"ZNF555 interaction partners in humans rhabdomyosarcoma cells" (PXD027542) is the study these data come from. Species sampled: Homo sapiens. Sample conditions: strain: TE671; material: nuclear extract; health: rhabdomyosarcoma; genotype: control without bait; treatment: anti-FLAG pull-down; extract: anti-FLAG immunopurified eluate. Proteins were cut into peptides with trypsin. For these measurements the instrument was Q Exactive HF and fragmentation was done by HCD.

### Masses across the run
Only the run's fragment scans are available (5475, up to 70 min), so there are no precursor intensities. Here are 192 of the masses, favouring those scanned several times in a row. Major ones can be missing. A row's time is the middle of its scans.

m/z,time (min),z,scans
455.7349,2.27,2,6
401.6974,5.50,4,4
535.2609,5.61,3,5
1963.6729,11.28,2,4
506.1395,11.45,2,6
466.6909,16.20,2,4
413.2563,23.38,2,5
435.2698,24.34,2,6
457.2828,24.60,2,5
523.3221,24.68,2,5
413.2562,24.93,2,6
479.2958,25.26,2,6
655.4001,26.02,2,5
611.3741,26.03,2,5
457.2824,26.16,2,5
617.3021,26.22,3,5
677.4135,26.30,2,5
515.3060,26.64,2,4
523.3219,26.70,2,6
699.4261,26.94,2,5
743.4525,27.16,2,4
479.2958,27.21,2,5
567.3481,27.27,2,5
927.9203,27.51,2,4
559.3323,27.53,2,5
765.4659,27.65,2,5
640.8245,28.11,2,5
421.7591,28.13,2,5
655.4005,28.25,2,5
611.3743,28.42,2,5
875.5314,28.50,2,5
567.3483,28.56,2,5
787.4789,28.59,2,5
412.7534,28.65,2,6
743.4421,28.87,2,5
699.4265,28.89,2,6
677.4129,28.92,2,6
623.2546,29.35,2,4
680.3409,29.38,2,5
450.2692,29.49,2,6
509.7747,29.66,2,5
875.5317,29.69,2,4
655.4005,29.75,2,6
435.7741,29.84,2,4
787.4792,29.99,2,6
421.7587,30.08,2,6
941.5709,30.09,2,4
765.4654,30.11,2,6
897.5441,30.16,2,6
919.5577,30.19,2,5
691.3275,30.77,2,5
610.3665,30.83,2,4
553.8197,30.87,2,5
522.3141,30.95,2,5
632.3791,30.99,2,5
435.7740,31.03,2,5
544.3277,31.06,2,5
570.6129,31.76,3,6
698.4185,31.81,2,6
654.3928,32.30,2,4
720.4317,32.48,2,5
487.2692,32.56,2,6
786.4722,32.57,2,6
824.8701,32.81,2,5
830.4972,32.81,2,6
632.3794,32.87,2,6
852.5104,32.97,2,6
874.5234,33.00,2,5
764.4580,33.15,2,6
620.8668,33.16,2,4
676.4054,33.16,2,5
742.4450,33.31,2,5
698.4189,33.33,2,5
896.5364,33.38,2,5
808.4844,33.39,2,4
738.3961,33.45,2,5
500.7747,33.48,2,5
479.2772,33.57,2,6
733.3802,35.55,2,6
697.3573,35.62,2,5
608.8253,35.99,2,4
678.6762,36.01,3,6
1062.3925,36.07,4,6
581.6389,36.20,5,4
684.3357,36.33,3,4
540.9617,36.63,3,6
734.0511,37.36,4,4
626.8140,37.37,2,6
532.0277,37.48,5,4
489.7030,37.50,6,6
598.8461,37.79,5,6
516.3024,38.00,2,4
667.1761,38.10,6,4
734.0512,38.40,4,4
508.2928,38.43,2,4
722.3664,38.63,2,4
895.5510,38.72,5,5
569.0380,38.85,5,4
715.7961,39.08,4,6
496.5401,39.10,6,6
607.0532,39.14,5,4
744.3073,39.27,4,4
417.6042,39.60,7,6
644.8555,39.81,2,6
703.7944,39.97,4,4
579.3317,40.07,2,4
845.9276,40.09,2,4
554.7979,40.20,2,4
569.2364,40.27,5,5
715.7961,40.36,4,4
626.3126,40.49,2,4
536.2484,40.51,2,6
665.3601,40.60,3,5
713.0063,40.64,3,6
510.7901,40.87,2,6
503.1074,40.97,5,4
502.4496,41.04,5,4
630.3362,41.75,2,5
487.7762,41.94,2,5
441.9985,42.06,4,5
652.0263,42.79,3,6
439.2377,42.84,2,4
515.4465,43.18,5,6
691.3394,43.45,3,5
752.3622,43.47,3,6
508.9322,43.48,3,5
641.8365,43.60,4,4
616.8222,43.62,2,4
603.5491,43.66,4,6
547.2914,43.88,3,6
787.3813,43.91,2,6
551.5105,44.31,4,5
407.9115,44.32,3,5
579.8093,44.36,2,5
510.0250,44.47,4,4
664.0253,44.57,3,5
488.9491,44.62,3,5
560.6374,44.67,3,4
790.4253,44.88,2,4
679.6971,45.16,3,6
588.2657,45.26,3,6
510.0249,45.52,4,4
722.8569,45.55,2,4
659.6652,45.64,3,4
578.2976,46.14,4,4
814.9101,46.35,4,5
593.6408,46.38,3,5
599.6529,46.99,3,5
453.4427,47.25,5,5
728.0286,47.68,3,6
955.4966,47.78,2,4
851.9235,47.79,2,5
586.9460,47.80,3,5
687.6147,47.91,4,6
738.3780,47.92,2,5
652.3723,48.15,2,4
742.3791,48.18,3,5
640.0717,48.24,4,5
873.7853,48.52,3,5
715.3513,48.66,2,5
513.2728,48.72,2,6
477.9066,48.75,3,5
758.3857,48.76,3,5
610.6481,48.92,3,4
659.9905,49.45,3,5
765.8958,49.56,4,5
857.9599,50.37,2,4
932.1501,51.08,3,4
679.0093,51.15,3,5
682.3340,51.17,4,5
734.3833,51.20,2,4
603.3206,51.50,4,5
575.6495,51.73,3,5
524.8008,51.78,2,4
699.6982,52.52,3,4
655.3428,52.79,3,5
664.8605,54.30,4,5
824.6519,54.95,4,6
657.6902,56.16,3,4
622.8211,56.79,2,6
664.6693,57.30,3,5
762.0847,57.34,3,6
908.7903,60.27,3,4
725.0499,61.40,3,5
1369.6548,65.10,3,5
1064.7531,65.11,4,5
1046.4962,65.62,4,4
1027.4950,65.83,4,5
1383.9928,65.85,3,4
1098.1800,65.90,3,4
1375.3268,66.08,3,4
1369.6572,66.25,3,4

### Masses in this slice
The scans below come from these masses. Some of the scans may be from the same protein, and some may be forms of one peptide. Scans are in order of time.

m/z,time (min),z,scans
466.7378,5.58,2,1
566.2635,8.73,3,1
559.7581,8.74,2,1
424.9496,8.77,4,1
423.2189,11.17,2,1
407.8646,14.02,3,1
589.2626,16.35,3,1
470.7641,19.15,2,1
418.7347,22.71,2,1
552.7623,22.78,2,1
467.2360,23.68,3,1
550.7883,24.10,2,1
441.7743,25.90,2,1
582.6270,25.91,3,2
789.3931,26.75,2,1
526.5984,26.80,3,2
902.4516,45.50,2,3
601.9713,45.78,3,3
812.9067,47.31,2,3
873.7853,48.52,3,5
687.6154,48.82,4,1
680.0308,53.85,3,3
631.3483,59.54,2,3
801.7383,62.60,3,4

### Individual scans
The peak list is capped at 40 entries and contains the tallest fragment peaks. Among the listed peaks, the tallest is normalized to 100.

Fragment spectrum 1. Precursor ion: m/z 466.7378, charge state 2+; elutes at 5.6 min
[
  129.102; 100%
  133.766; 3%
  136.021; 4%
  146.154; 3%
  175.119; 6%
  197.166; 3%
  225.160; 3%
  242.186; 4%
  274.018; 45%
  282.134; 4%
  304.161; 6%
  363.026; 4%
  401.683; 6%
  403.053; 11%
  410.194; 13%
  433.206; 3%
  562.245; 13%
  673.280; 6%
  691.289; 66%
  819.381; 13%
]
Annotated peaks: 175.119 -> y1 +R | 304.161 -> y2 +E | 433.206 -> y3 +E | 562.245 -> y4 +E | 691.289 -> y5 +E | 819.381 -> y6 +K | 410.194 -> y6²⁺ | 242.186 -> b2 +LK | 673.280 -> y5-H2O | 401.683 -> y6-NH3²⁺ | 225.160 -> b2-NH3
Best match: LKEEEER 99%
Protein: Eukaryotic translation initiation factor 5B (EIF5B, O60841) (or a close relative)

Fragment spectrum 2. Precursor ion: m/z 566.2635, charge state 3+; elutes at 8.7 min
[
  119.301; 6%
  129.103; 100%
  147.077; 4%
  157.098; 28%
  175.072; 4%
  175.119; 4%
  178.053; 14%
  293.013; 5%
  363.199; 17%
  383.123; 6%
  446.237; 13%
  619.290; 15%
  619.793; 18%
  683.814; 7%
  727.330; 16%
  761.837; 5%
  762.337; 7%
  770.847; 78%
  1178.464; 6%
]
Annotated peaks: 175.119 -> y1 +R | 363.199 -> y3 +ST | 446.237 -> y7²⁺ | 619.290 -> y11²⁺ | 683.814 -> y12²⁺ +E | 727.330 -> y13²⁺ +S | 770.847 -> y14²⁺ +S | 157.098 -> b2 +GV | 761.837 -> b15²⁺ | 762.337 -> y14-NH3²⁺ | 129.103 -> a2 | 147.077 -> internal-SS-CO | 175.072 -> internal-SS | 619.793 -> y11²⁺ isotope
Best match: GVSSESSGDREKDSTR 90%
Protein: Splicing factor 3B subunit 2 (SF3B2, Q13435)

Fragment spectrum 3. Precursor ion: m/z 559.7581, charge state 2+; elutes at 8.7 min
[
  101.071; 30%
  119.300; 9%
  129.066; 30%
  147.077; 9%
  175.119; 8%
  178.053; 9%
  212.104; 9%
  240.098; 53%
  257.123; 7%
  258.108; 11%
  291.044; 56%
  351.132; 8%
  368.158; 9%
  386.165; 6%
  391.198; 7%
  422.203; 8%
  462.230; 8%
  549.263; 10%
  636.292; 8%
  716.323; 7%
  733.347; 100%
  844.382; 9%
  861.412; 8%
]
Annotated peaks: 175.119 -> y1 +R | 391.198 -> y3 +SE | 462.230 -> y4 +A | 549.263 -> y5 +S | 636.292 -> y6 +S | 733.347 -> y7 +P | 861.412 -> y8 +Q | 258.108 -> b2 +EQ | 386.165 -> b3 +Q | 716.323 -> y7-NH3 | 844.382 -> y8-NH3 | 422.203 -> y8-H2O²⁺ | 240.098 -> b2-H2O | 368.158 -> b3-H2O | 257.123 -> internal-QQ | 101.071 -> Q immonium
Best match: EQQPSSASER 99%
Protein: Nucleoprotein TPR (TPR, P12270)

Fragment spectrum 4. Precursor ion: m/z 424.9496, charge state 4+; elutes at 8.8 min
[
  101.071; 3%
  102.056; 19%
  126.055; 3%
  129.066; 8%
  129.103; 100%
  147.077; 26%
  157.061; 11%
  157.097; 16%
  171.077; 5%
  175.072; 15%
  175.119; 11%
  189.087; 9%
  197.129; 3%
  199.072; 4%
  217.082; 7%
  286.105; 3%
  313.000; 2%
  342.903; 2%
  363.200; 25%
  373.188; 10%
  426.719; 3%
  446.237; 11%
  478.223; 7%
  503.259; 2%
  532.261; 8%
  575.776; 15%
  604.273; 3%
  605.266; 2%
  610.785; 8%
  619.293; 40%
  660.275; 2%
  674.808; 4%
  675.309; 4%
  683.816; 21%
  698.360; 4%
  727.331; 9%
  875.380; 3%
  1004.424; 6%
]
Same neutral mass as scan 2, in a different charge state and at about the same time. The peaks in common include scan 2's b2, y1, y3, y7²⁺, y11²⁺, y12²⁺ and y13²⁺.
Annotated peaks: 175.119 -> y1 +R | 363.200 -> y3 +ST | 478.223 -> y4 +D | 446.237 -> y7²⁺ +REK | 532.261 -> y9²⁺ +GD | 575.776 -> y10²⁺ +S | 619.293 -> y11²⁺ +S | 683.816 -> y12²⁺ +E | 727.331 -> y13²⁺ +S | 157.097 -> b2 +GV | 610.785 -> y11-NH3²⁺ | 674.808 -> y12-H2O²⁺ | 129.103 -> a2 | 147.077 -> internal-SS-CO | 157.061 -> internal-SS-H2O | 171.077 -> internal-ST-H2O | 175.072 -> internal-SS | 189.087 -> internal-ST | 199.072 -> internal-SE-H2O | 217.082 -> internal-SE | 102.056 -> E immonium | 675.309 -> y12-H2O²⁺ isotope
Best match: GVSSESSGDREKDSTR 99%
Protein: Splicing factor 3B subunit 2 (SF3B2, Q13435)

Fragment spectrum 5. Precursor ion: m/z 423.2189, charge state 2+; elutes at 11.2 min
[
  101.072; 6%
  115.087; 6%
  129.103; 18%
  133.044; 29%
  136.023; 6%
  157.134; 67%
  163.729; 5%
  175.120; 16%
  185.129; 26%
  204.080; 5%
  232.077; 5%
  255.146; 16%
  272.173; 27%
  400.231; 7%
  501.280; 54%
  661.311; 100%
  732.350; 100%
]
Annotated peaks: 175.120 -> y1 +R | 272.173 -> y2 +P | 400.231 -> y3 +Q | 501.280 -> y4 +T | 661.311 -> y5 +C(+57.02) | 732.350 -> y6 +A | 185.129 -> b2 +IA | 255.146 -> y2-NH3 | 157.134 -> a2 | 204.080 -> internal-AC(+57.02)-CO | 232.077 -> internal-AC(+57.02) | 101.072 -> Q immonium | 133.044 -> C(cam) immonium
Best match: IAC(+57.02)TQPR 99%
Protein: Pre-mRNA-splicing factor ATP-dependent RNA helicase DHX16 (DHX16, O60231)

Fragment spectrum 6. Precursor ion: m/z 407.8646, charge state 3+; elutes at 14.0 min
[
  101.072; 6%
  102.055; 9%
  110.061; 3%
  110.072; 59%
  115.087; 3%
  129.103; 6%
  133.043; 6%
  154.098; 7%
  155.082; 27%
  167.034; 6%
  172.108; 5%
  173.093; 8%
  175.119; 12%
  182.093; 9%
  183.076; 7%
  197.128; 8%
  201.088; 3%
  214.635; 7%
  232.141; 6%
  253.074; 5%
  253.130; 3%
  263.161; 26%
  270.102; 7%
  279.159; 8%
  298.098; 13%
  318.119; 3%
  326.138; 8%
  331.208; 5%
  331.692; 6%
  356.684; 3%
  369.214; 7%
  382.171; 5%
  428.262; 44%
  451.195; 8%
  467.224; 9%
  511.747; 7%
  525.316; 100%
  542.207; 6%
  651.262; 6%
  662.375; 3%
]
Annotated peaks: 175.119 -> y1 +R | 232.141 -> y2 +G | 331.208 -> y3 +V | 428.262 -> y4 +P | 214.635 -> y4²⁺ | 525.316 -> y5 +P | 263.161 -> y5²⁺ | 662.375 -> y6 +H | 331.692 -> y6²⁺ | 511.747 -> y9²⁺ +AEC(+57.02) | 467.224 -> y8-H2O²⁺ | 182.093 -> b2-H2O | 183.076 -> b2-NH3 | 253.130 -> b3-H2O | 382.171 -> b4-H2O | 542.207 -> b5-H2O | 101.072 -> a1 | 172.108 -> a2 | 173.093 -> internal-AE-CO | 197.128 -> internal-PV | 201.088 -> internal-AE | 270.102 -> internal-C(+57.02)H-CO | 298.098 -> internal-C(+57.02)H | 102.055 -> E immonium | 110.072 -> H immonium | 133.043 -> C(cam) immonium
Best match: QAAEC(+57.02)HPPVGR 99%
Protein: Cohesin subunit SA-2 (STAG2, Q8N3U4)

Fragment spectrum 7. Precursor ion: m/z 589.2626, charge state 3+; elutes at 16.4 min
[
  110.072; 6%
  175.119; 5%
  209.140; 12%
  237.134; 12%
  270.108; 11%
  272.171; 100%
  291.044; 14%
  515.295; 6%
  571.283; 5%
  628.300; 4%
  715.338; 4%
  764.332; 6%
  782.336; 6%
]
Annotated peaks: 175.119 -> y1 +R | 272.171 -> y2 +P | 571.283 -> y5 +PSD | 628.300 -> y6 +G | 715.338 -> y7 +S | 237.134 -> b2 +HV | 782.336 -> b9 | 764.332 -> b9-H2O | 209.140 -> a2 | 270.108 -> internal-PGD | 110.072 -> H immonium
Best match: HVEASGGSGPGDSGPSDPR 90%
Protein: Zinc finger CCCH domain-containing protein 4 (ZC3H4, Q9UPT8)

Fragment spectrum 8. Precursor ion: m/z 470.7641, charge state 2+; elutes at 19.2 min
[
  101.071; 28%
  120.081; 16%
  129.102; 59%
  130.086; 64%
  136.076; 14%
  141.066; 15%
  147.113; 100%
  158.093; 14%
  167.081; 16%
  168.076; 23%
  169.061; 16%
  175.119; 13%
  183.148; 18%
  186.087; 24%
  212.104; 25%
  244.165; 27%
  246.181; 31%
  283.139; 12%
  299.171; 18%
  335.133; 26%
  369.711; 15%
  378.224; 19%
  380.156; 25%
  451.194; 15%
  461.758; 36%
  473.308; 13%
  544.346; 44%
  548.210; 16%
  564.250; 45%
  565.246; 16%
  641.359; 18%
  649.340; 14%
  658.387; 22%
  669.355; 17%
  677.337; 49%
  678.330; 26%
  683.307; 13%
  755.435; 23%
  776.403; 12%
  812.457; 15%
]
Annotated peaks: 147.113 -> y1 +K | 246.181 -> y2 +V | 473.308 -> y4 +NL | 544.346 -> y5 +A | 658.387 -> y6 +N | 755.435 -> y7 +P | 378.224 -> y7²⁺ | 812.457 -> y8 +G | 186.087 -> b2 +QG | 283.139 -> b3 +P | 129.102 -> y1-H2O | 130.086 -> y1-NH3 | 641.359 -> y6-NH3 | 369.711 -> y7-NH3²⁺ | 168.076 -> b2-H2O | 169.061 -> b2-NH3 | 380.156 -> b4-NH3 | 451.194 -> b5-NH3 | 564.250 -> b6-H2O | 677.337 -> b7-H2O | 776.403 -> b8-H2O | 101.071 -> a1 | 158.093 -> a2 | 461.758 -> p-H2O²⁺ | 212.104 -> internal-PN | 299.171 -> internal-ANL
Best match: QGPNANLVK 99%
Protein: Cohesin subunit SA-2 (STAG2, Q8N3U4)

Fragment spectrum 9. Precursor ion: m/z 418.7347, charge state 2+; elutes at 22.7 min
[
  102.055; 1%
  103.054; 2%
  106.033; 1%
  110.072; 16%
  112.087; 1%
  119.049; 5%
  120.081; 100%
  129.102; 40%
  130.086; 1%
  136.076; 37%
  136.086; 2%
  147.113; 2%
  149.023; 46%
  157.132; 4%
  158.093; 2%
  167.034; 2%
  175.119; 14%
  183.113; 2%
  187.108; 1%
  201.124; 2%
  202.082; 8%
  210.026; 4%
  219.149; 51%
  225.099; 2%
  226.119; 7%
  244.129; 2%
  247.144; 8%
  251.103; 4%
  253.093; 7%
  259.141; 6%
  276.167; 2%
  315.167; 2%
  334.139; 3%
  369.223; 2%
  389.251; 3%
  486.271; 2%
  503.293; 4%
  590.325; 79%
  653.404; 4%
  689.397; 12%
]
Annotated peaks: 175.119 -> y1 +R | 276.167 -> y2 +T | 389.251 -> y3 +I | 503.293 -> y4 +N | 590.325 -> y5 +S | 689.397 -> y6 +V | 247.144 -> b2 +FV | 158.093 -> y1-NH3 | 259.141 -> y2-NH3 | 486.271 -> y4-NH3 | 219.149 -> a2 | 187.108 -> internal-VS | 202.082 -> internal-SN | 315.167 -> internal-SNI | 112.087 -> R-NH3 immonium | 120.081 -> F immonium
Best match: FVSNITR 99%
Protein: DNA (cytosine-5)-methyltransferase 1 (DNMT1, P26358)

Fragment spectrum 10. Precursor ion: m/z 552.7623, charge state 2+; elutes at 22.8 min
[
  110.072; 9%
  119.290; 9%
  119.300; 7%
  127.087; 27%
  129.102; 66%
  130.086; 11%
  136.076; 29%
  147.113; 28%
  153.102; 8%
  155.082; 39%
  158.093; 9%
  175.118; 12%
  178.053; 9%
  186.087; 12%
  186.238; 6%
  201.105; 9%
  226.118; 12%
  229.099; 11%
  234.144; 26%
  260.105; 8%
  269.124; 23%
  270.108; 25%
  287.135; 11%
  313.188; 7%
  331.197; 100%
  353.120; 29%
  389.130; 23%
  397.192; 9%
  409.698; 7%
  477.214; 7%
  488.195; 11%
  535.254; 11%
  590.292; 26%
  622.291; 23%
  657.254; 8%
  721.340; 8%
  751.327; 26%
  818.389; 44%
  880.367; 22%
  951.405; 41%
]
Annotated peaks: 147.113 -> y1 +K | 234.144 -> y2 +S | 331.197 -> y3 +P | 590.292 -> y5 +C(+57.02)V | 721.340 -> y6 +M | 818.389 -> y7 +P | 409.698 -> y7²⁺ | 186.087 -> b2 +QG | 287.135 -> b3 +T | 129.102 -> y1-H2O | 130.086 -> y1-NH3 | 313.188 -> y3-H2O | 269.124 -> b3-H2O | 270.108 -> b3-NH3 | 657.254 -> b6-H2O | 158.093 -> a2 | 201.105 -> internal-PM-CO | 229.099 -> internal-PM | 260.105 -> internal-C(+57.02)V | 389.130 -> internal-PMC(+57.02)
Best match: QGTPMC(+57.02)VPSK 99%
Protein: Eukaryotic translation initiation factor 5B (EIF5B, O60841)

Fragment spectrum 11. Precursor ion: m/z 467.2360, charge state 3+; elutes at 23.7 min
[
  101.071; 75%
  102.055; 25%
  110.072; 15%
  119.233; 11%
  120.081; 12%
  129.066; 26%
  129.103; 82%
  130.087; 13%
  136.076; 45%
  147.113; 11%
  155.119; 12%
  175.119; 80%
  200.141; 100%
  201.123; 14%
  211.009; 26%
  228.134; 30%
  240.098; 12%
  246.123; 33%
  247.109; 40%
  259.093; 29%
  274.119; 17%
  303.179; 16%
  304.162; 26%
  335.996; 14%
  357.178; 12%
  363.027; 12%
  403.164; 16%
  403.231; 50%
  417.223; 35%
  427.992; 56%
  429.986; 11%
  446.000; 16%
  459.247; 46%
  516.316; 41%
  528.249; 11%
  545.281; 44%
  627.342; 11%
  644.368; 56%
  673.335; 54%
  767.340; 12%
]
Annotated peaks: 175.119 -> y1 +R | 303.179 -> y2 +Q | 417.223 -> y3 +N | 545.281 -> y4 +Q | 673.335 -> y5 +Q | 228.134 -> b2 +NI | 357.178 -> b3 +E | 528.249 -> y4-NH3 | 200.141 -> a2 | 101.071 -> Q immonium | 102.055 -> E immonium
Best match: NIEELQQQNQR 99%
Protein: Nucleoprotein TPR (TPR, P12270)

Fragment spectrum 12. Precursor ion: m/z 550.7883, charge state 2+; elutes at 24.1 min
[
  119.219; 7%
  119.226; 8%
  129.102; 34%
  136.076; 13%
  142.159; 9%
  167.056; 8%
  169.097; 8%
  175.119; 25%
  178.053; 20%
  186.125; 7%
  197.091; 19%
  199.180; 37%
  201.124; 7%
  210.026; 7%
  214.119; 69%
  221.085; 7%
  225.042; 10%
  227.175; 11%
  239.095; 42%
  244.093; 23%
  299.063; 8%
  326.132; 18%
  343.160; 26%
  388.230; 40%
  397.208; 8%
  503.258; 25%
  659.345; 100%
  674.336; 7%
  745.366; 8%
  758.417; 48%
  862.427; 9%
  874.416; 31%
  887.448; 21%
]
Annotated peaks: 175.119 -> y1 +R | 388.230 -> y3 +VN | 503.258 -> y4 +D | 659.345 -> y6 +GV | 758.417 -> y7 +V | 887.448 -> y8 +E | 214.119 -> b2 +VN | 343.160 -> b3 +E | 197.091 -> b2-NH3 | 326.132 -> b3-NH3 | 186.125 -> a2 | 244.093 -> internal-NE
Best match: VNEVGVDVNR 99%
Protein: Transcription elongation factor SPT6 (SUPT6H, Q7KZ85)

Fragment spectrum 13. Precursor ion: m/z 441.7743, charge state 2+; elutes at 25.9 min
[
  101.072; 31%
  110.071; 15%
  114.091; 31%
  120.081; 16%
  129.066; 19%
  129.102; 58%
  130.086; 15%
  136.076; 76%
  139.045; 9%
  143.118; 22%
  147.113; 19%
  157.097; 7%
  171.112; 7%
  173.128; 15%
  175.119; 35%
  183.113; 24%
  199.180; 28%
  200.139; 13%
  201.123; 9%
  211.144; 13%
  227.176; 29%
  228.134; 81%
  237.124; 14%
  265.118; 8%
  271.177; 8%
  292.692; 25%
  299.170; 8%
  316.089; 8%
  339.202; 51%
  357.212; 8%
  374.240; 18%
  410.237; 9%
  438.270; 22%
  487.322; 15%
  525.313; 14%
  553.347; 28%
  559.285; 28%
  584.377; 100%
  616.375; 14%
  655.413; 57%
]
Annotated peaks: 147.113 -> y1 +K | 374.240 -> y3 +QV | 487.322 -> y4 +L | 584.377 -> y5 +P | 292.692 -> y5²⁺ | 655.413 -> y6 +A | 129.066 -> b2 +AG | 228.134 -> b3 +V | 299.170 -> b4 +A | 129.102 -> y1-H2O | 130.086 -> y1-NH3 | 357.212 -> y3-NH3 | 101.072 -> a2 | 200.139 -> a3 | 271.177 -> a4 | 143.118 -> internal-VA-CO | 157.097 -> internal-GV | 171.112 -> internal-VA | 211.144 -> internal-PL | 339.202 -> internal-PLQ | 410.237 -> internal-APLQ | 438.270 -> internal-PLQV
Best match: AGVAPLQVK 99%
Protein: Filamin-A (FLNA, P21333)

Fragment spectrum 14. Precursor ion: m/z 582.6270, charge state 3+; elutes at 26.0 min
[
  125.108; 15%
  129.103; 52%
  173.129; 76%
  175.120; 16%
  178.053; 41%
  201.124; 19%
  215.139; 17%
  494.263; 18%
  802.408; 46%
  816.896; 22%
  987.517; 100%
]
Annotated peaks: 175.120 -> y1 +R | 802.408 -> y6 | 987.517 -> y8 +GK | 494.263 -> y8²⁺ | 816.896 -> y14²⁺ | 201.124 -> b2 +LS | 173.129 -> a2 | 215.139 -> internal-TI
Best match: LSDDNTIGKEEIQQR 90%
Protein: Spectrin alpha chain, non-erythrocytic 1 (SPTAN1, Q13813)

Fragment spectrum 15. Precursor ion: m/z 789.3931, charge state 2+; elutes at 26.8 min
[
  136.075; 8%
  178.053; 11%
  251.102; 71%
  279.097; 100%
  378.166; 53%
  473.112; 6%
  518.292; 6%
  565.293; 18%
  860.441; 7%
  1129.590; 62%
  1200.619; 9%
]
Annotated peaks: 518.292 -> y4 | 860.441 -> y7 +NLD | 1129.590 -> y10 +PTA | 565.293 -> y10²⁺ | 1200.619 -> y11 +A | 279.097 -> b2 +DY | 378.166 -> b3 +V | 251.102 -> a2 | 136.075 -> Y immonium
Best match: DYVAPTANLDQKDK 90%
Protein: Staphylococcal nuclease domain-containing protein 1 (SND1, Q7KZF4)

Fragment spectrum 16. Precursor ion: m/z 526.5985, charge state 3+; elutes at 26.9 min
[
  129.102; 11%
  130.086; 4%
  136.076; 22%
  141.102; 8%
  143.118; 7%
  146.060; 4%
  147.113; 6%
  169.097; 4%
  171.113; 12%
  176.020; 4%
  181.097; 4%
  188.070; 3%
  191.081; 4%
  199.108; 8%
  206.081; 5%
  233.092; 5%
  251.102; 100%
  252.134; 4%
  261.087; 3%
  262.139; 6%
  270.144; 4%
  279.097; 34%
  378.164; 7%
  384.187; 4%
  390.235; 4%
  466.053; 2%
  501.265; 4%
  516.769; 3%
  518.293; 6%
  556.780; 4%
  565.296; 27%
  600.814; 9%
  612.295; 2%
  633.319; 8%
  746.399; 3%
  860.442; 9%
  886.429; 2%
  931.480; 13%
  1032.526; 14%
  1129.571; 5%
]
The same neutral mass as scan 15, at another charge and at about the same time. Shared peaks include that scan's b2, b3, y4, y7, y10 and y10²⁺.
Annotated peaks: 147.113 -> y1 +K | 262.139 -> y2 +D | 390.235 -> y3 +K | 518.293 -> y4 +Q | 633.319 -> y5 +D | 746.399 -> y6 +L | 860.442 -> y7 +N | 931.480 -> y8 +A | 1032.526 -> y9 +T | 516.769 -> y9²⁺ | 1129.571 -> y10 +P | 565.296 -> y10²⁺ | 600.814 -> y11²⁺ +A | 279.097 -> b2 +DY | 378.164 -> b3 +V | 129.102 -> y1-H2O | 130.086 -> y1-NH3 | 501.265 -> y4-NH3 | 556.780 -> y10-NH3²⁺ | 261.087 -> b2-H2O | 251.102 -> a2 | 141.102 -> internal-AP-CO | 143.118 -> internal-VA-CO | 169.097 -> internal-AP | 171.113 -> internal-VA | 181.097 -> internal-PT-H2O | 199.108 -> internal-PT | 252.134 -> internal-APT-H2O | 270.144 -> internal-APT | 384.187 -> internal-PTAN | 612.295 -> internal-PTANLD | 136.076 -> Y immonium
Best match: DYVAPTANLDQKDK 99%
Protein: Staphylococcal nuclease domain-containing protein 1 (SND1, Q7KZF4)

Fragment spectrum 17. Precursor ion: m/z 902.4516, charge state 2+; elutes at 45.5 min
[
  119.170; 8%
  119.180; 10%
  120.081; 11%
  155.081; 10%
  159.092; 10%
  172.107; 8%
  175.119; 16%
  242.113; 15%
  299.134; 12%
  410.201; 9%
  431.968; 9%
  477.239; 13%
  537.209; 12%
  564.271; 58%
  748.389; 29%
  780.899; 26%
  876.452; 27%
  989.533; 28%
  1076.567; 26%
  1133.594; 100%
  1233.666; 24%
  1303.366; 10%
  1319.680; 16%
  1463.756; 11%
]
Annotated peaks: 175.119 -> y1 +R | 477.239 -> y4 +SSQ | 564.271 -> y5 +S | 748.389 -> y7 +AL | 876.452 -> y8 +Q | 989.533 -> y9 +L | 1076.567 -> y10 +S | 1133.594 -> y11 +G | 1319.680 -> y13 +SV | 1463.756 -> y15 +GS | 780.899 -> y16²⁺ +P | 155.081 -> internal-GP | 242.113 -> internal-PGS | 299.134 -> internal-GPGS | 159.092 -> W immonium
Best match: WGPGSSVGSLQALSSSQR 99%
Protein: Nestin (NES, P48681)

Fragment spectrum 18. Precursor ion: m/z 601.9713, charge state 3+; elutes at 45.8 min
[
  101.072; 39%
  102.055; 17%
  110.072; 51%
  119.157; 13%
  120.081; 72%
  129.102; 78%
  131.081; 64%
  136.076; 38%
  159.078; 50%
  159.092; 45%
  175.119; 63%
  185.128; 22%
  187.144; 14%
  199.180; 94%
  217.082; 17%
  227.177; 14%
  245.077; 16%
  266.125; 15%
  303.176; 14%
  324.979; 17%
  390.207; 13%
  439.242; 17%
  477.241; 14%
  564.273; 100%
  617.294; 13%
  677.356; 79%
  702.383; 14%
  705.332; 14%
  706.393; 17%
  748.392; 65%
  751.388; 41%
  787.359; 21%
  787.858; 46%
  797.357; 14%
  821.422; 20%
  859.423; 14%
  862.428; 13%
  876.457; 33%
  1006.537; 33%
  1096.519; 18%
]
Same neutral mass as scan 17, at another charge and at about the same time. The peaks in common include scan 17's y1, y4, y5, y7 and y8.
Annotated peaks: 175.119 -> y1 +R | 303.176 -> y2 +Q | 390.207 -> y3 +S | 477.241 -> y4 +S | 564.273 -> y5 +S | 677.356 -> y6 +L | 748.392 -> y7 +A | 876.457 -> y8 +Q | 859.423 -> y8-NH3 | 797.357 -> b9-H2O | 101.072 -> Q immonium | 159.092 -> W immonium
Best match: WGPGSSVGSLQALSSSQR 90%
Protein: Nestin (NES, P48681)

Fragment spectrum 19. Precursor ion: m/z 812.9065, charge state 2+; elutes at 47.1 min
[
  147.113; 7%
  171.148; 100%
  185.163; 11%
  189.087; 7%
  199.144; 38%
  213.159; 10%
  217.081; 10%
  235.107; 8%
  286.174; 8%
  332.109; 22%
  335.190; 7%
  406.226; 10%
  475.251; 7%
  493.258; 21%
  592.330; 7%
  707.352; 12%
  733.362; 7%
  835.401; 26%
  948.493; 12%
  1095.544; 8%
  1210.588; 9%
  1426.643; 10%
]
Annotated peaks: 147.113 -> y1 +K | 335.190 -> y3 +ST | 406.226 -> y4 +A | 493.258 -> y5 +S | 592.330 -> y6 +V | 707.352 -> y7 +D | 835.401 -> y8 +Q | 948.493 -> y9 +L | 1210.588 -> y11 +DF | 199.144 -> b2 +VV | 286.174 -> b3 +S | 475.251 -> y5-H2O | 171.148 -> a2 | 189.087 -> internal-ST | 217.081 -> internal-SE | 332.109 -> internal-SED
Best match: VVSEDFLQDVSASTK 99%
Protein: Poly [ADP-ribose] polymerase 1 (PARP1, P09874)

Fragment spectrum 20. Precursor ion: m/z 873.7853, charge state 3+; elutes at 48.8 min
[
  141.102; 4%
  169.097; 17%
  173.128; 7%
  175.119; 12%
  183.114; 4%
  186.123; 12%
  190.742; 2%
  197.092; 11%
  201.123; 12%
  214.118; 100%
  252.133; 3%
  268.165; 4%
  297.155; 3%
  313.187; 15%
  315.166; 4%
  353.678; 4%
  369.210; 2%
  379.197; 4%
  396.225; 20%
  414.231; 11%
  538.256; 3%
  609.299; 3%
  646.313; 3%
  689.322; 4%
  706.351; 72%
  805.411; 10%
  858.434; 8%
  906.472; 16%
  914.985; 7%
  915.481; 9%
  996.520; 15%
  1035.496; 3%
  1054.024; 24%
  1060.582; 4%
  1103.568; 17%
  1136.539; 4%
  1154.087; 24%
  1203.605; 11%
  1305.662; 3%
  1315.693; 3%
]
Annotated peaks: 175.119 -> y1 +R | 538.256 -> y4 +FSE | 609.299 -> y5 +A | 706.351 -> y6 +P | 353.678 -> y6²⁺ | 805.411 -> y7 +V | 906.472 -> y8 +T | 1035.496 -> y9 +E | 1136.539 -> y10 +T | 858.434 -> y16²⁺ | 914.985 -> y17²⁺ +I | 996.520 -> y18²⁺ +Y | 1054.024 -> y19²⁺ +D | 1103.568 -> y20²⁺ +V | 1154.087 -> y21²⁺ +T | 1203.605 -> y22²⁺ +V | 214.118 -> b2 +VN | 313.187 -> b3 +V | 414.231 -> b4 +T | 1060.582 -> b9 | 1315.693 -> b12 +PAS | 689.322 -> y6-NH3 | 197.092 -> b2-NH3 | 396.225 -> b4-H2O | 186.123 -> a2 | 141.102 -> internal-PA-CO | 169.097 -> internal-PA | 173.128 -> internal-VT-CO | 183.114 -> internal-VT-H2O | 201.123 -> internal-VT | 268.165 -> internal-VPA | 297.155 -> internal-NVT-H2O | 315.166 -> internal-NVT | 369.210 -> internal-TVPA | 915.481 -> y17²⁺ isotope
Best match: VNVTVDYIRPASPATETVPAFSER 99%
Protein: Staphylococcal nuclease domain-containing protein 1 (SND1, Q7KZF4)

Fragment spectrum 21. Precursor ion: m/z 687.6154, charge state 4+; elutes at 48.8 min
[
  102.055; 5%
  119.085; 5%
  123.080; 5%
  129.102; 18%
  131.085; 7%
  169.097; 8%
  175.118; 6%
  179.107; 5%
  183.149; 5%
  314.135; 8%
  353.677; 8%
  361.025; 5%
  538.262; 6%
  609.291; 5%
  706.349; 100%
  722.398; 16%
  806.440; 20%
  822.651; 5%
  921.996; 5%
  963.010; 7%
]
Compared with scan 20, the neutral mass is about 128.10 Da heavier. Recurring here: scan 20's y1, y4, y5, y6 and y6²⁺.
Annotated peaks: 175.118 -> y1 +R | 538.262 -> y4 +FSE | 609.291 -> y5 +A | 706.349 -> y6 +P | 353.677 -> y6²⁺ | 722.398 -> b13²⁺ | 806.440 -> b15²⁺ +PA | 963.010 -> b18-H2O²⁺ | 169.097 -> internal-PA | 102.055 -> E immonium
Best match: KVNVTVDYIRPASPATETVPAFSER 90%
Protein: Staphylococcal nuclease domain-containing protein 1 (SND1, Q7KZF4)

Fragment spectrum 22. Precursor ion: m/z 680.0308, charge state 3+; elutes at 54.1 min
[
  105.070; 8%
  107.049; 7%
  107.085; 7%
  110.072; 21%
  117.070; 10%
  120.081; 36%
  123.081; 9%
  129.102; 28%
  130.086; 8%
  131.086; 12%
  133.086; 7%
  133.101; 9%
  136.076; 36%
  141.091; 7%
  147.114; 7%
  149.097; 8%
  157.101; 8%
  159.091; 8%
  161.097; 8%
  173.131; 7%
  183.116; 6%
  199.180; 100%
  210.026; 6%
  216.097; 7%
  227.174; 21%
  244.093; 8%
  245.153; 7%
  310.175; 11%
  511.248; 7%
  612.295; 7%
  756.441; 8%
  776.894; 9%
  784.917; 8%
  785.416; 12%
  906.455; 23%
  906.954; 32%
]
Annotated peaks: 147.114 -> y1 +K | 310.175 -> y2 +Y | 511.248 -> y4 +SN | 612.295 -> y5 +T | 784.917 -> y13²⁺ | 906.455 -> y15²⁺ +NE | 227.174 -> b2 +LI | 129.102 -> y1-H2O | 130.086 -> y1-NH3 | 199.180 -> a2 | 216.097 -> internal-NE-CO | 244.093 -> internal-NE | 120.081 -> F immonium | 136.076 -> Y immonium | 159.091 -> W immonium | 785.416 -> y13²⁺ isotope | 906.954 -> y15²⁺ isotope
Best match: LINEWSRPIFGLTSNYK 90%
Protein: Protein IWS1 homolog (IWS1, Q96ST2)

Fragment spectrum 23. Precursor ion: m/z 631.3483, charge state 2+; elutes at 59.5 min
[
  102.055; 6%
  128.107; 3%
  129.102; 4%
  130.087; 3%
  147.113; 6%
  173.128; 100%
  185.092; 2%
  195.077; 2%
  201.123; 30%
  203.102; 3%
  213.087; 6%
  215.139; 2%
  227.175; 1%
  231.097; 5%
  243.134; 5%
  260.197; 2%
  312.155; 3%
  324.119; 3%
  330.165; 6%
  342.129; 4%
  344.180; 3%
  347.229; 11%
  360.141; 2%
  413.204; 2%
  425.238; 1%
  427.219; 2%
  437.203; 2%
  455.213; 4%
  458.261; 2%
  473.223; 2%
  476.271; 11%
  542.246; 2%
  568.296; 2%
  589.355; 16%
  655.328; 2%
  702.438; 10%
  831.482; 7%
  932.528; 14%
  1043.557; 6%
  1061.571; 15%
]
Annotated peaks: 147.113 -> y1 +K | 260.197 -> y2 +L | 347.229 -> y3 +S | 476.271 -> y4 +E | 589.355 -> y5 +L | 702.438 -> y6 +I | 831.482 -> y7 +E | 932.528 -> y8 +T | 1061.571 -> y9 +E | 201.123 -> b2 +SL | 330.165 -> b3 +E | 129.102 -> y1-H2O | 130.087 -> y1-NH3 | 458.261 -> y4-H2O | 1043.557 -> y9-H2O | 312.155 -> b3-H2O | 413.204 -> b4-H2O | 542.246 -> b5-H2O | 655.328 -> b6-H2O | 173.128 -> a2 | 203.102 -> internal-ET-CO | 213.087 -> internal-ET-H2O | 215.139 -> internal-LE-CO | 227.175 -> internal-IL | 231.097 -> internal-ET | 243.134 -> internal-LE | 342.129 -> internal-ETE-H2O | 344.180 -> internal-LET | 360.141 -> internal-ETE | 473.223 -> internal-LETE | 102.055 -> E immonium
Best match: SLETEILESLK 99%
Protein: Nestin (NES, P48681)

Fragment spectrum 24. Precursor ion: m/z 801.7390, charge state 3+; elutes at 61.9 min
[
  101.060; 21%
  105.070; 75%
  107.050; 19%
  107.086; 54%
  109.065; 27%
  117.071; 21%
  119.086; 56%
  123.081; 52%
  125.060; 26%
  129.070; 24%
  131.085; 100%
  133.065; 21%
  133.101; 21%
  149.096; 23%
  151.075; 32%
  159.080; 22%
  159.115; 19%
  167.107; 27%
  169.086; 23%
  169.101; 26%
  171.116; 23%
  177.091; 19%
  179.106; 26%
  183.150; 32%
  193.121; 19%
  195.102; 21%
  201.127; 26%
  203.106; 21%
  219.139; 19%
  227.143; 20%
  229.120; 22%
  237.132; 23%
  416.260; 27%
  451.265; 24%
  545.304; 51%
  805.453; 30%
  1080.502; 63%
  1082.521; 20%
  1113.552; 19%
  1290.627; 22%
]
Annotated peaks: 416.260 -> y3 +LQR | 545.304 -> y4 +E | 805.453 -> y6 +FL | 1080.502 -> y8 +C(+57.02)D | 1290.627 -> y10 +PI | 237.132 -> b2 +VH | 451.265 -> b4 +LT | 1113.552 -> b10
Best match: VHLTPYTVDSPIC(+57.02)DFLELQR 90%
Protein: Cell cycle and apoptosis regulator protein 2 (CCAR2, Q8N163)

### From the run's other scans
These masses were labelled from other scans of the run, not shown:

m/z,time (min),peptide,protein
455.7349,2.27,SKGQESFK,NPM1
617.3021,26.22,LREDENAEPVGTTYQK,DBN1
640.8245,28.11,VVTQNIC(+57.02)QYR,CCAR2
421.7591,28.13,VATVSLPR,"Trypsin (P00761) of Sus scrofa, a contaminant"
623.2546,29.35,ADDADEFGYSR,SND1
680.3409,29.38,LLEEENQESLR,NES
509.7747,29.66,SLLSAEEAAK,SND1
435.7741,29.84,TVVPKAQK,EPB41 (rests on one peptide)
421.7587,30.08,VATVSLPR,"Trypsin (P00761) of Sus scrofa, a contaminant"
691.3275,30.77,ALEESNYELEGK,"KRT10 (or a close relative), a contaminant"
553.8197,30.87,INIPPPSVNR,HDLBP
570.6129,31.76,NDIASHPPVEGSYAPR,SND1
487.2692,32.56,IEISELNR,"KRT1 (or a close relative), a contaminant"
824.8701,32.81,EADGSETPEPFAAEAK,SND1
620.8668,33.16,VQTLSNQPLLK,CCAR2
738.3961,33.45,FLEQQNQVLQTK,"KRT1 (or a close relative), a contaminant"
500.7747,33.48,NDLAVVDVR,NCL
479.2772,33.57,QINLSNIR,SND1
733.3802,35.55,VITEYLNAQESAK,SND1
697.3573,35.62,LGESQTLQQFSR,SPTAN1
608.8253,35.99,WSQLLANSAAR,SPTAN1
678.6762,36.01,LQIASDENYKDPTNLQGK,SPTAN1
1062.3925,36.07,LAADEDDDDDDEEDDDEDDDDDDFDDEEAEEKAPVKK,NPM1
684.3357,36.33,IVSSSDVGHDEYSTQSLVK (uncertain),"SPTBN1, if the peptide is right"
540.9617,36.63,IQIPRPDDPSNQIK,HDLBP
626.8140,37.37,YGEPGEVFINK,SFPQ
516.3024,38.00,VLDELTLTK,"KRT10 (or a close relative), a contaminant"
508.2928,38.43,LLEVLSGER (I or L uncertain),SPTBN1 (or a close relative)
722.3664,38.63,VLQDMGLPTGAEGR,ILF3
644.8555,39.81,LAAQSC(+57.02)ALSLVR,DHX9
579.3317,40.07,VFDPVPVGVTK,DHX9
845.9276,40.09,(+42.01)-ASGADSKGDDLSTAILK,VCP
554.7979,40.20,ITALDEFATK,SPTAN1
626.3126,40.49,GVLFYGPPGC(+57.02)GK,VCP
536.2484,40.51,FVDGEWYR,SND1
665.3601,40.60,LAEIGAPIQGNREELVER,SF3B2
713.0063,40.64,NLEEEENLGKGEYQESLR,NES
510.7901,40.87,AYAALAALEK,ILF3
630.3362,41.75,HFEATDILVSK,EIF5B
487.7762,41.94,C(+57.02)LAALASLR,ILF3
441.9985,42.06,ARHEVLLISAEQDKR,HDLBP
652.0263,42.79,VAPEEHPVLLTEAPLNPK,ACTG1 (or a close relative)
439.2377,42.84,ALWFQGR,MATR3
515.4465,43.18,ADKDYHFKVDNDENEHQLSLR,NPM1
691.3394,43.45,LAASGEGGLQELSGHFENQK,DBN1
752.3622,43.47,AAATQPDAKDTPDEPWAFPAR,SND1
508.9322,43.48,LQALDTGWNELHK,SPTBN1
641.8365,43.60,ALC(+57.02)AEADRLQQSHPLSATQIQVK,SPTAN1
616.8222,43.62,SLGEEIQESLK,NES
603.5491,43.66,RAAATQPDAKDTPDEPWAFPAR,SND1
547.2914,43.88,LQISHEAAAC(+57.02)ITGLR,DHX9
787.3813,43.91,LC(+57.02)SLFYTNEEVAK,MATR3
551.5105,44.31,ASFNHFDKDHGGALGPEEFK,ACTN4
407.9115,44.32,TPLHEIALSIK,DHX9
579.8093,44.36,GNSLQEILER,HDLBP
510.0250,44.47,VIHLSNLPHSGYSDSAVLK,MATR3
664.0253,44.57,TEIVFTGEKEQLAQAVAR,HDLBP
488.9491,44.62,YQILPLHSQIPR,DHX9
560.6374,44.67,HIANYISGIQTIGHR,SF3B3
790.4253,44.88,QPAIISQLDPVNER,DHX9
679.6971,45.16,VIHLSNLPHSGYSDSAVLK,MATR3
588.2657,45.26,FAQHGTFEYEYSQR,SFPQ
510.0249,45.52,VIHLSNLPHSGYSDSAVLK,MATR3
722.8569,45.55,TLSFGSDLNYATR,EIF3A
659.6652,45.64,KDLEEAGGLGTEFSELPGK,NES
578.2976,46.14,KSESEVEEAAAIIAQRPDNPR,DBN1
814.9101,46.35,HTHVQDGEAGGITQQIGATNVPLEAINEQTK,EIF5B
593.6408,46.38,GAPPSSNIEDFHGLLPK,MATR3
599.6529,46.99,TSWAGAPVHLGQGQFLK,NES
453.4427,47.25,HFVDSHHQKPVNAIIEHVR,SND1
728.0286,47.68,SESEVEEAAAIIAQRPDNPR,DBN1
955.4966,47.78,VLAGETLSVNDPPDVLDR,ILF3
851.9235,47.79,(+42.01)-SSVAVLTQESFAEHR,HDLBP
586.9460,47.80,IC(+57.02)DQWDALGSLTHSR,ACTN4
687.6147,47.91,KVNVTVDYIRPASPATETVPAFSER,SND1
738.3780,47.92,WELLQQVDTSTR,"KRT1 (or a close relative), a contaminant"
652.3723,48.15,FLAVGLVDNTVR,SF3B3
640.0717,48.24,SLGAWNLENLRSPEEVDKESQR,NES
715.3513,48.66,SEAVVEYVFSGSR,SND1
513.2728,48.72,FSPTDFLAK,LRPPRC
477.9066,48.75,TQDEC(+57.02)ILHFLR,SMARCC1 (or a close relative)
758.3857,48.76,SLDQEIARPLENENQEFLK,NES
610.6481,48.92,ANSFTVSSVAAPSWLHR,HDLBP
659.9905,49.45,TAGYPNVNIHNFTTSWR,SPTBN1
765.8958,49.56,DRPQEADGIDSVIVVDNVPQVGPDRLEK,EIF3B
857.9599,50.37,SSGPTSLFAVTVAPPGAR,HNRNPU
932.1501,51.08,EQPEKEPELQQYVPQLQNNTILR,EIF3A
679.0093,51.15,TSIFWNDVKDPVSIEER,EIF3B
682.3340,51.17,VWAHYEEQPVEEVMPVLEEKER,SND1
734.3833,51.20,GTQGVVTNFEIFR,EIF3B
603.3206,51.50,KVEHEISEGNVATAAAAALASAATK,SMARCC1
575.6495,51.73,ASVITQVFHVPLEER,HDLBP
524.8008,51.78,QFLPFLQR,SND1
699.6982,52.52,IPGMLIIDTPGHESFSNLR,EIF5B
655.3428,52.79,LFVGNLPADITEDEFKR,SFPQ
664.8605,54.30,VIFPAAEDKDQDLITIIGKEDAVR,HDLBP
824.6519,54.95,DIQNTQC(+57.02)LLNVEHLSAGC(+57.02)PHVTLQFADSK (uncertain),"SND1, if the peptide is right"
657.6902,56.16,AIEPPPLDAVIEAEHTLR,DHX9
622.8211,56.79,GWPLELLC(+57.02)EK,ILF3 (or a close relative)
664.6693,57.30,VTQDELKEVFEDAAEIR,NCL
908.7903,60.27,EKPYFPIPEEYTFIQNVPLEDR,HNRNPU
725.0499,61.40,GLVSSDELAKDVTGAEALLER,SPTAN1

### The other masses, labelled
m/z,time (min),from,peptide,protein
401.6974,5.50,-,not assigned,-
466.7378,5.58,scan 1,LKEEEER,EIF5B (or a close relative)
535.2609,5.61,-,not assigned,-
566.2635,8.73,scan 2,GVSSESSGDREKDSTR,SF3B2
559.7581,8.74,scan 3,EQQPSSASER,TPR
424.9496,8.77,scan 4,GVSSESSGDREKDSTR,SF3B2
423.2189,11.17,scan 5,IAC(+57.02)TQPR,DHX16
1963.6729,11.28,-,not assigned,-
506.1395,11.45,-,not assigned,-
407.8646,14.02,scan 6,QAAEC(+57.02)HPPVGR,STAG2
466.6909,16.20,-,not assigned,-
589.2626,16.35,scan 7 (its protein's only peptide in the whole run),HVEASGGSGPGDSGPSDPR,ZC3H4 (rests on one peptide)
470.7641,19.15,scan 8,QGPNANLVK,STAG2
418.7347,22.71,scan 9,FVSNITR,DNMT1
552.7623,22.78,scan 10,QGTPMC(+57.02)VPSK,EIF5B
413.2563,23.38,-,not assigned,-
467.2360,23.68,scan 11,NIEELQQQNQR,TPR
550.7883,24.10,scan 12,VNEVGVDVNR,SUPT6H
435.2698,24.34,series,"probably a PEG-type polymer or detergent, in a series with steps of C2H4O",-
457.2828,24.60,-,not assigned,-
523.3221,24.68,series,"probably a PEG-type polymer or detergent, in a series with steps of C2H4O",-
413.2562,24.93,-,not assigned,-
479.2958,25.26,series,"probably a PEG-type polymer or detergent, in a series with steps of C2H4O",-
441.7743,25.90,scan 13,AGVAPLQVK,FLNA
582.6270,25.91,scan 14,LSDDNTIGKEEIQQR,SPTAN1
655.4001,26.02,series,"probably a PEG-type polymer or detergent, in a series with steps of C2H4O",-
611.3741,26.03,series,"probably a PEG-type polymer or detergent, in a series with steps of C2H4O",-
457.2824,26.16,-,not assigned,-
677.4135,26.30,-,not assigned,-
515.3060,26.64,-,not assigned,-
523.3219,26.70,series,"probably a PEG-type polymer or detergent, in a series with steps of C2H4O",-
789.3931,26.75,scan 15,DYVAPTANLDQKDK,SND1
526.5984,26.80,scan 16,DYVAPTANLDQKDK,SND1
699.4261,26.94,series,"probably a PEG-type polymer or detergent, in a series with steps of C2H4O",-
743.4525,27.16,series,"probably a PEG-type polymer or detergent, in a series with steps of C2H4O",-
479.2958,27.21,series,"probably a PEG-type polymer or detergent, in a series with steps of C2H4O",-
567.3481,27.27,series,"probably a PEG-type polymer or detergent, in a series with steps of C2H4O",-
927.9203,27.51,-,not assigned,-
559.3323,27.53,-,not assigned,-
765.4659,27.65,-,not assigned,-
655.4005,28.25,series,"probably a PEG-type polymer or detergent, in a series with steps of C2H4O",-
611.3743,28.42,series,"probably a PEG-type polymer or detergent, in a series with steps of C2H4O",-
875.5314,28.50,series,"probably a PEG-type polymer or detergent, in a series with steps of C2H4O",-
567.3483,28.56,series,"probably a PEG-type polymer or detergent, in a series with steps of C2H4O",-
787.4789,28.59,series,"probably a PEG-type polymer or detergent, in a series with steps of C2H4O",-
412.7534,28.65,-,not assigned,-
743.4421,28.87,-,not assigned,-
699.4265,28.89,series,"probably a PEG-type polymer or detergent, in a series with steps of C2H4O",-
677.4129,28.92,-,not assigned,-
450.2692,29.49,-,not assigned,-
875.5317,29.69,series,"probably a PEG-type polymer or detergent, in a series with steps of C2H4O",-
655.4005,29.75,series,"probably a PEG-type polymer or detergent, in a series with steps of C2H4O",-
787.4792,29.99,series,"probably a PEG-type polymer or detergent, in a series with steps of C2H4O",-
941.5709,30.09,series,"probably a PEG-type polymer or detergent, in a series with steps of C2H4O",-
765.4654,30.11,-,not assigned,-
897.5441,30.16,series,"probably a PEG-type polymer or detergent, in a series with steps of C2H4O",-
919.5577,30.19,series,"probably a PEG-type polymer or detergent, in a series with steps of C2H4O",-
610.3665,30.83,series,"probably a PEG-type polymer or detergent, in a series with steps of C2H4O",-
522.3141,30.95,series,"probably a PEG-type polymer or detergent, in a series with steps of C2H4O",-
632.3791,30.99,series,"probably a PEG-type polymer or detergent, in a series with steps of C2H4O",-
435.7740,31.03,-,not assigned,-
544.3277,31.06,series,"probably a PEG-type polymer or detergent, in a series with steps of C2H4O",-
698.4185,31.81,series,"probably a PEG-type polymer or detergent, in a series with steps of C2H4O",-
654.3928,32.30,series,"probably a PEG-type polymer or detergent, in a series with steps of C2H4O",-
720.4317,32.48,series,"probably a PEG-type polymer or detergent, in a series with steps of C2H4O",-
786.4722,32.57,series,"probably a PEG-type polymer or detergent, in a series with steps of C2H4O",-
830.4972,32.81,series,"probably a PEG-type polymer or detergent, in a series with steps of C2H4O",-
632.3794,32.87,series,"probably a PEG-type polymer or detergent, in a series with steps of C2H4O",-
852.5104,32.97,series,"probably a PEG-type polymer or detergent, in a series with steps of C2H4O",-
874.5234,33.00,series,"probably a PEG-type polymer or detergent, in a series with steps of C2H4O",-
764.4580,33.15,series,"probably a PEG-type polymer or detergent, in a series with steps of C2H4O",-
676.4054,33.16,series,"probably a PEG-type polymer or detergent, in a series with steps of C2H4O",-
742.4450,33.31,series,"probably a PEG-type polymer or detergent, in a series with steps of C2H4O",-
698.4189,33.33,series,"probably a PEG-type polymer or detergent, in a series with steps of C2H4O",-
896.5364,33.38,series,"probably a PEG-type polymer or detergent, in a series with steps of C2H4O",-
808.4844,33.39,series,"probably a PEG-type polymer or detergent, in a series with steps of C2H4O",-
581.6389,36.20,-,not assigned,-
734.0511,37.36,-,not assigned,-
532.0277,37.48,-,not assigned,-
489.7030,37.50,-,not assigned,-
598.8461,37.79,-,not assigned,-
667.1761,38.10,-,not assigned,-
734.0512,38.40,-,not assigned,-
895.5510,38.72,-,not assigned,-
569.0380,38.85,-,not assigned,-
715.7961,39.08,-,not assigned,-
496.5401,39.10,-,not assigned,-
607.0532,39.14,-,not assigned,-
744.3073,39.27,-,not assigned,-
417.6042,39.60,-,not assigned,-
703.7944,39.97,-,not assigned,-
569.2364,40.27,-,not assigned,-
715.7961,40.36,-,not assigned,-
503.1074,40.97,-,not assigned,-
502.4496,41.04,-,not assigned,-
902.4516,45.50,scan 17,WGPGSSVGSLQALSSSQR,NES
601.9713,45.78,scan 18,WGPGSSVGSLQALSSSQR,NES
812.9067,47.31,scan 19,VVSEDFLQDVSASTK,PARP1
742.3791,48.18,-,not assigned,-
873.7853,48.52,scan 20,VNVTVDYIRPASPATETVPAFSER,SND1
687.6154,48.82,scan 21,KVNVTVDYIRPASPATETVPAFSER,SND1
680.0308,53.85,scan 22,LINEWSRPIFGLTSNYK,IWS1
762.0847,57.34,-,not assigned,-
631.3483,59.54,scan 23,SLETEILESLK,NES
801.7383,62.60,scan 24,VHLTPYTVDSPIC(+57.02)DFLELQR,CCAR2
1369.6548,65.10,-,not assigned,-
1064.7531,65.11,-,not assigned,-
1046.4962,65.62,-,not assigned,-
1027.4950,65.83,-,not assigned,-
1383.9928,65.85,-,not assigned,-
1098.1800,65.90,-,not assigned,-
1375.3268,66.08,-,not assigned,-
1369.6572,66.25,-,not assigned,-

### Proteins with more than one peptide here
- Scans 1 and 10: 2 peptides of Eukaryotic translation initiation factor 5B (EIF5B, O60841). These scans cover residues 351-357 and 1121-1130 of its 1220 residues. 1 of the peptides could also come from a close relative.
- Scans 3 and 11: 2 peptides of Nucleoprotein TPR (TPR, P12270). These scans cover residues 542-552 and 2056-2065 of its 2363 residues.
- Scans 6 and 8: 2 peptides of Cohesin subunit SA-2 (STAG2, Q8N3U4). These scans cover residues 454-462 and 531-541 of its 1231 residues.
- Scans 15, 16, 20 and 21: 3 peptides of Staphylococcal nuclease domain-containing protein 1 (SND1, Q7KZF4). These scans cover residues 328-341 and 414-438 of its 910 residues.
- Scans 17, 18 and 23: 2 peptides of Nestin (NES, P48681). These scans cover residues 820-830 and 1437-1454 of its 1621 residues.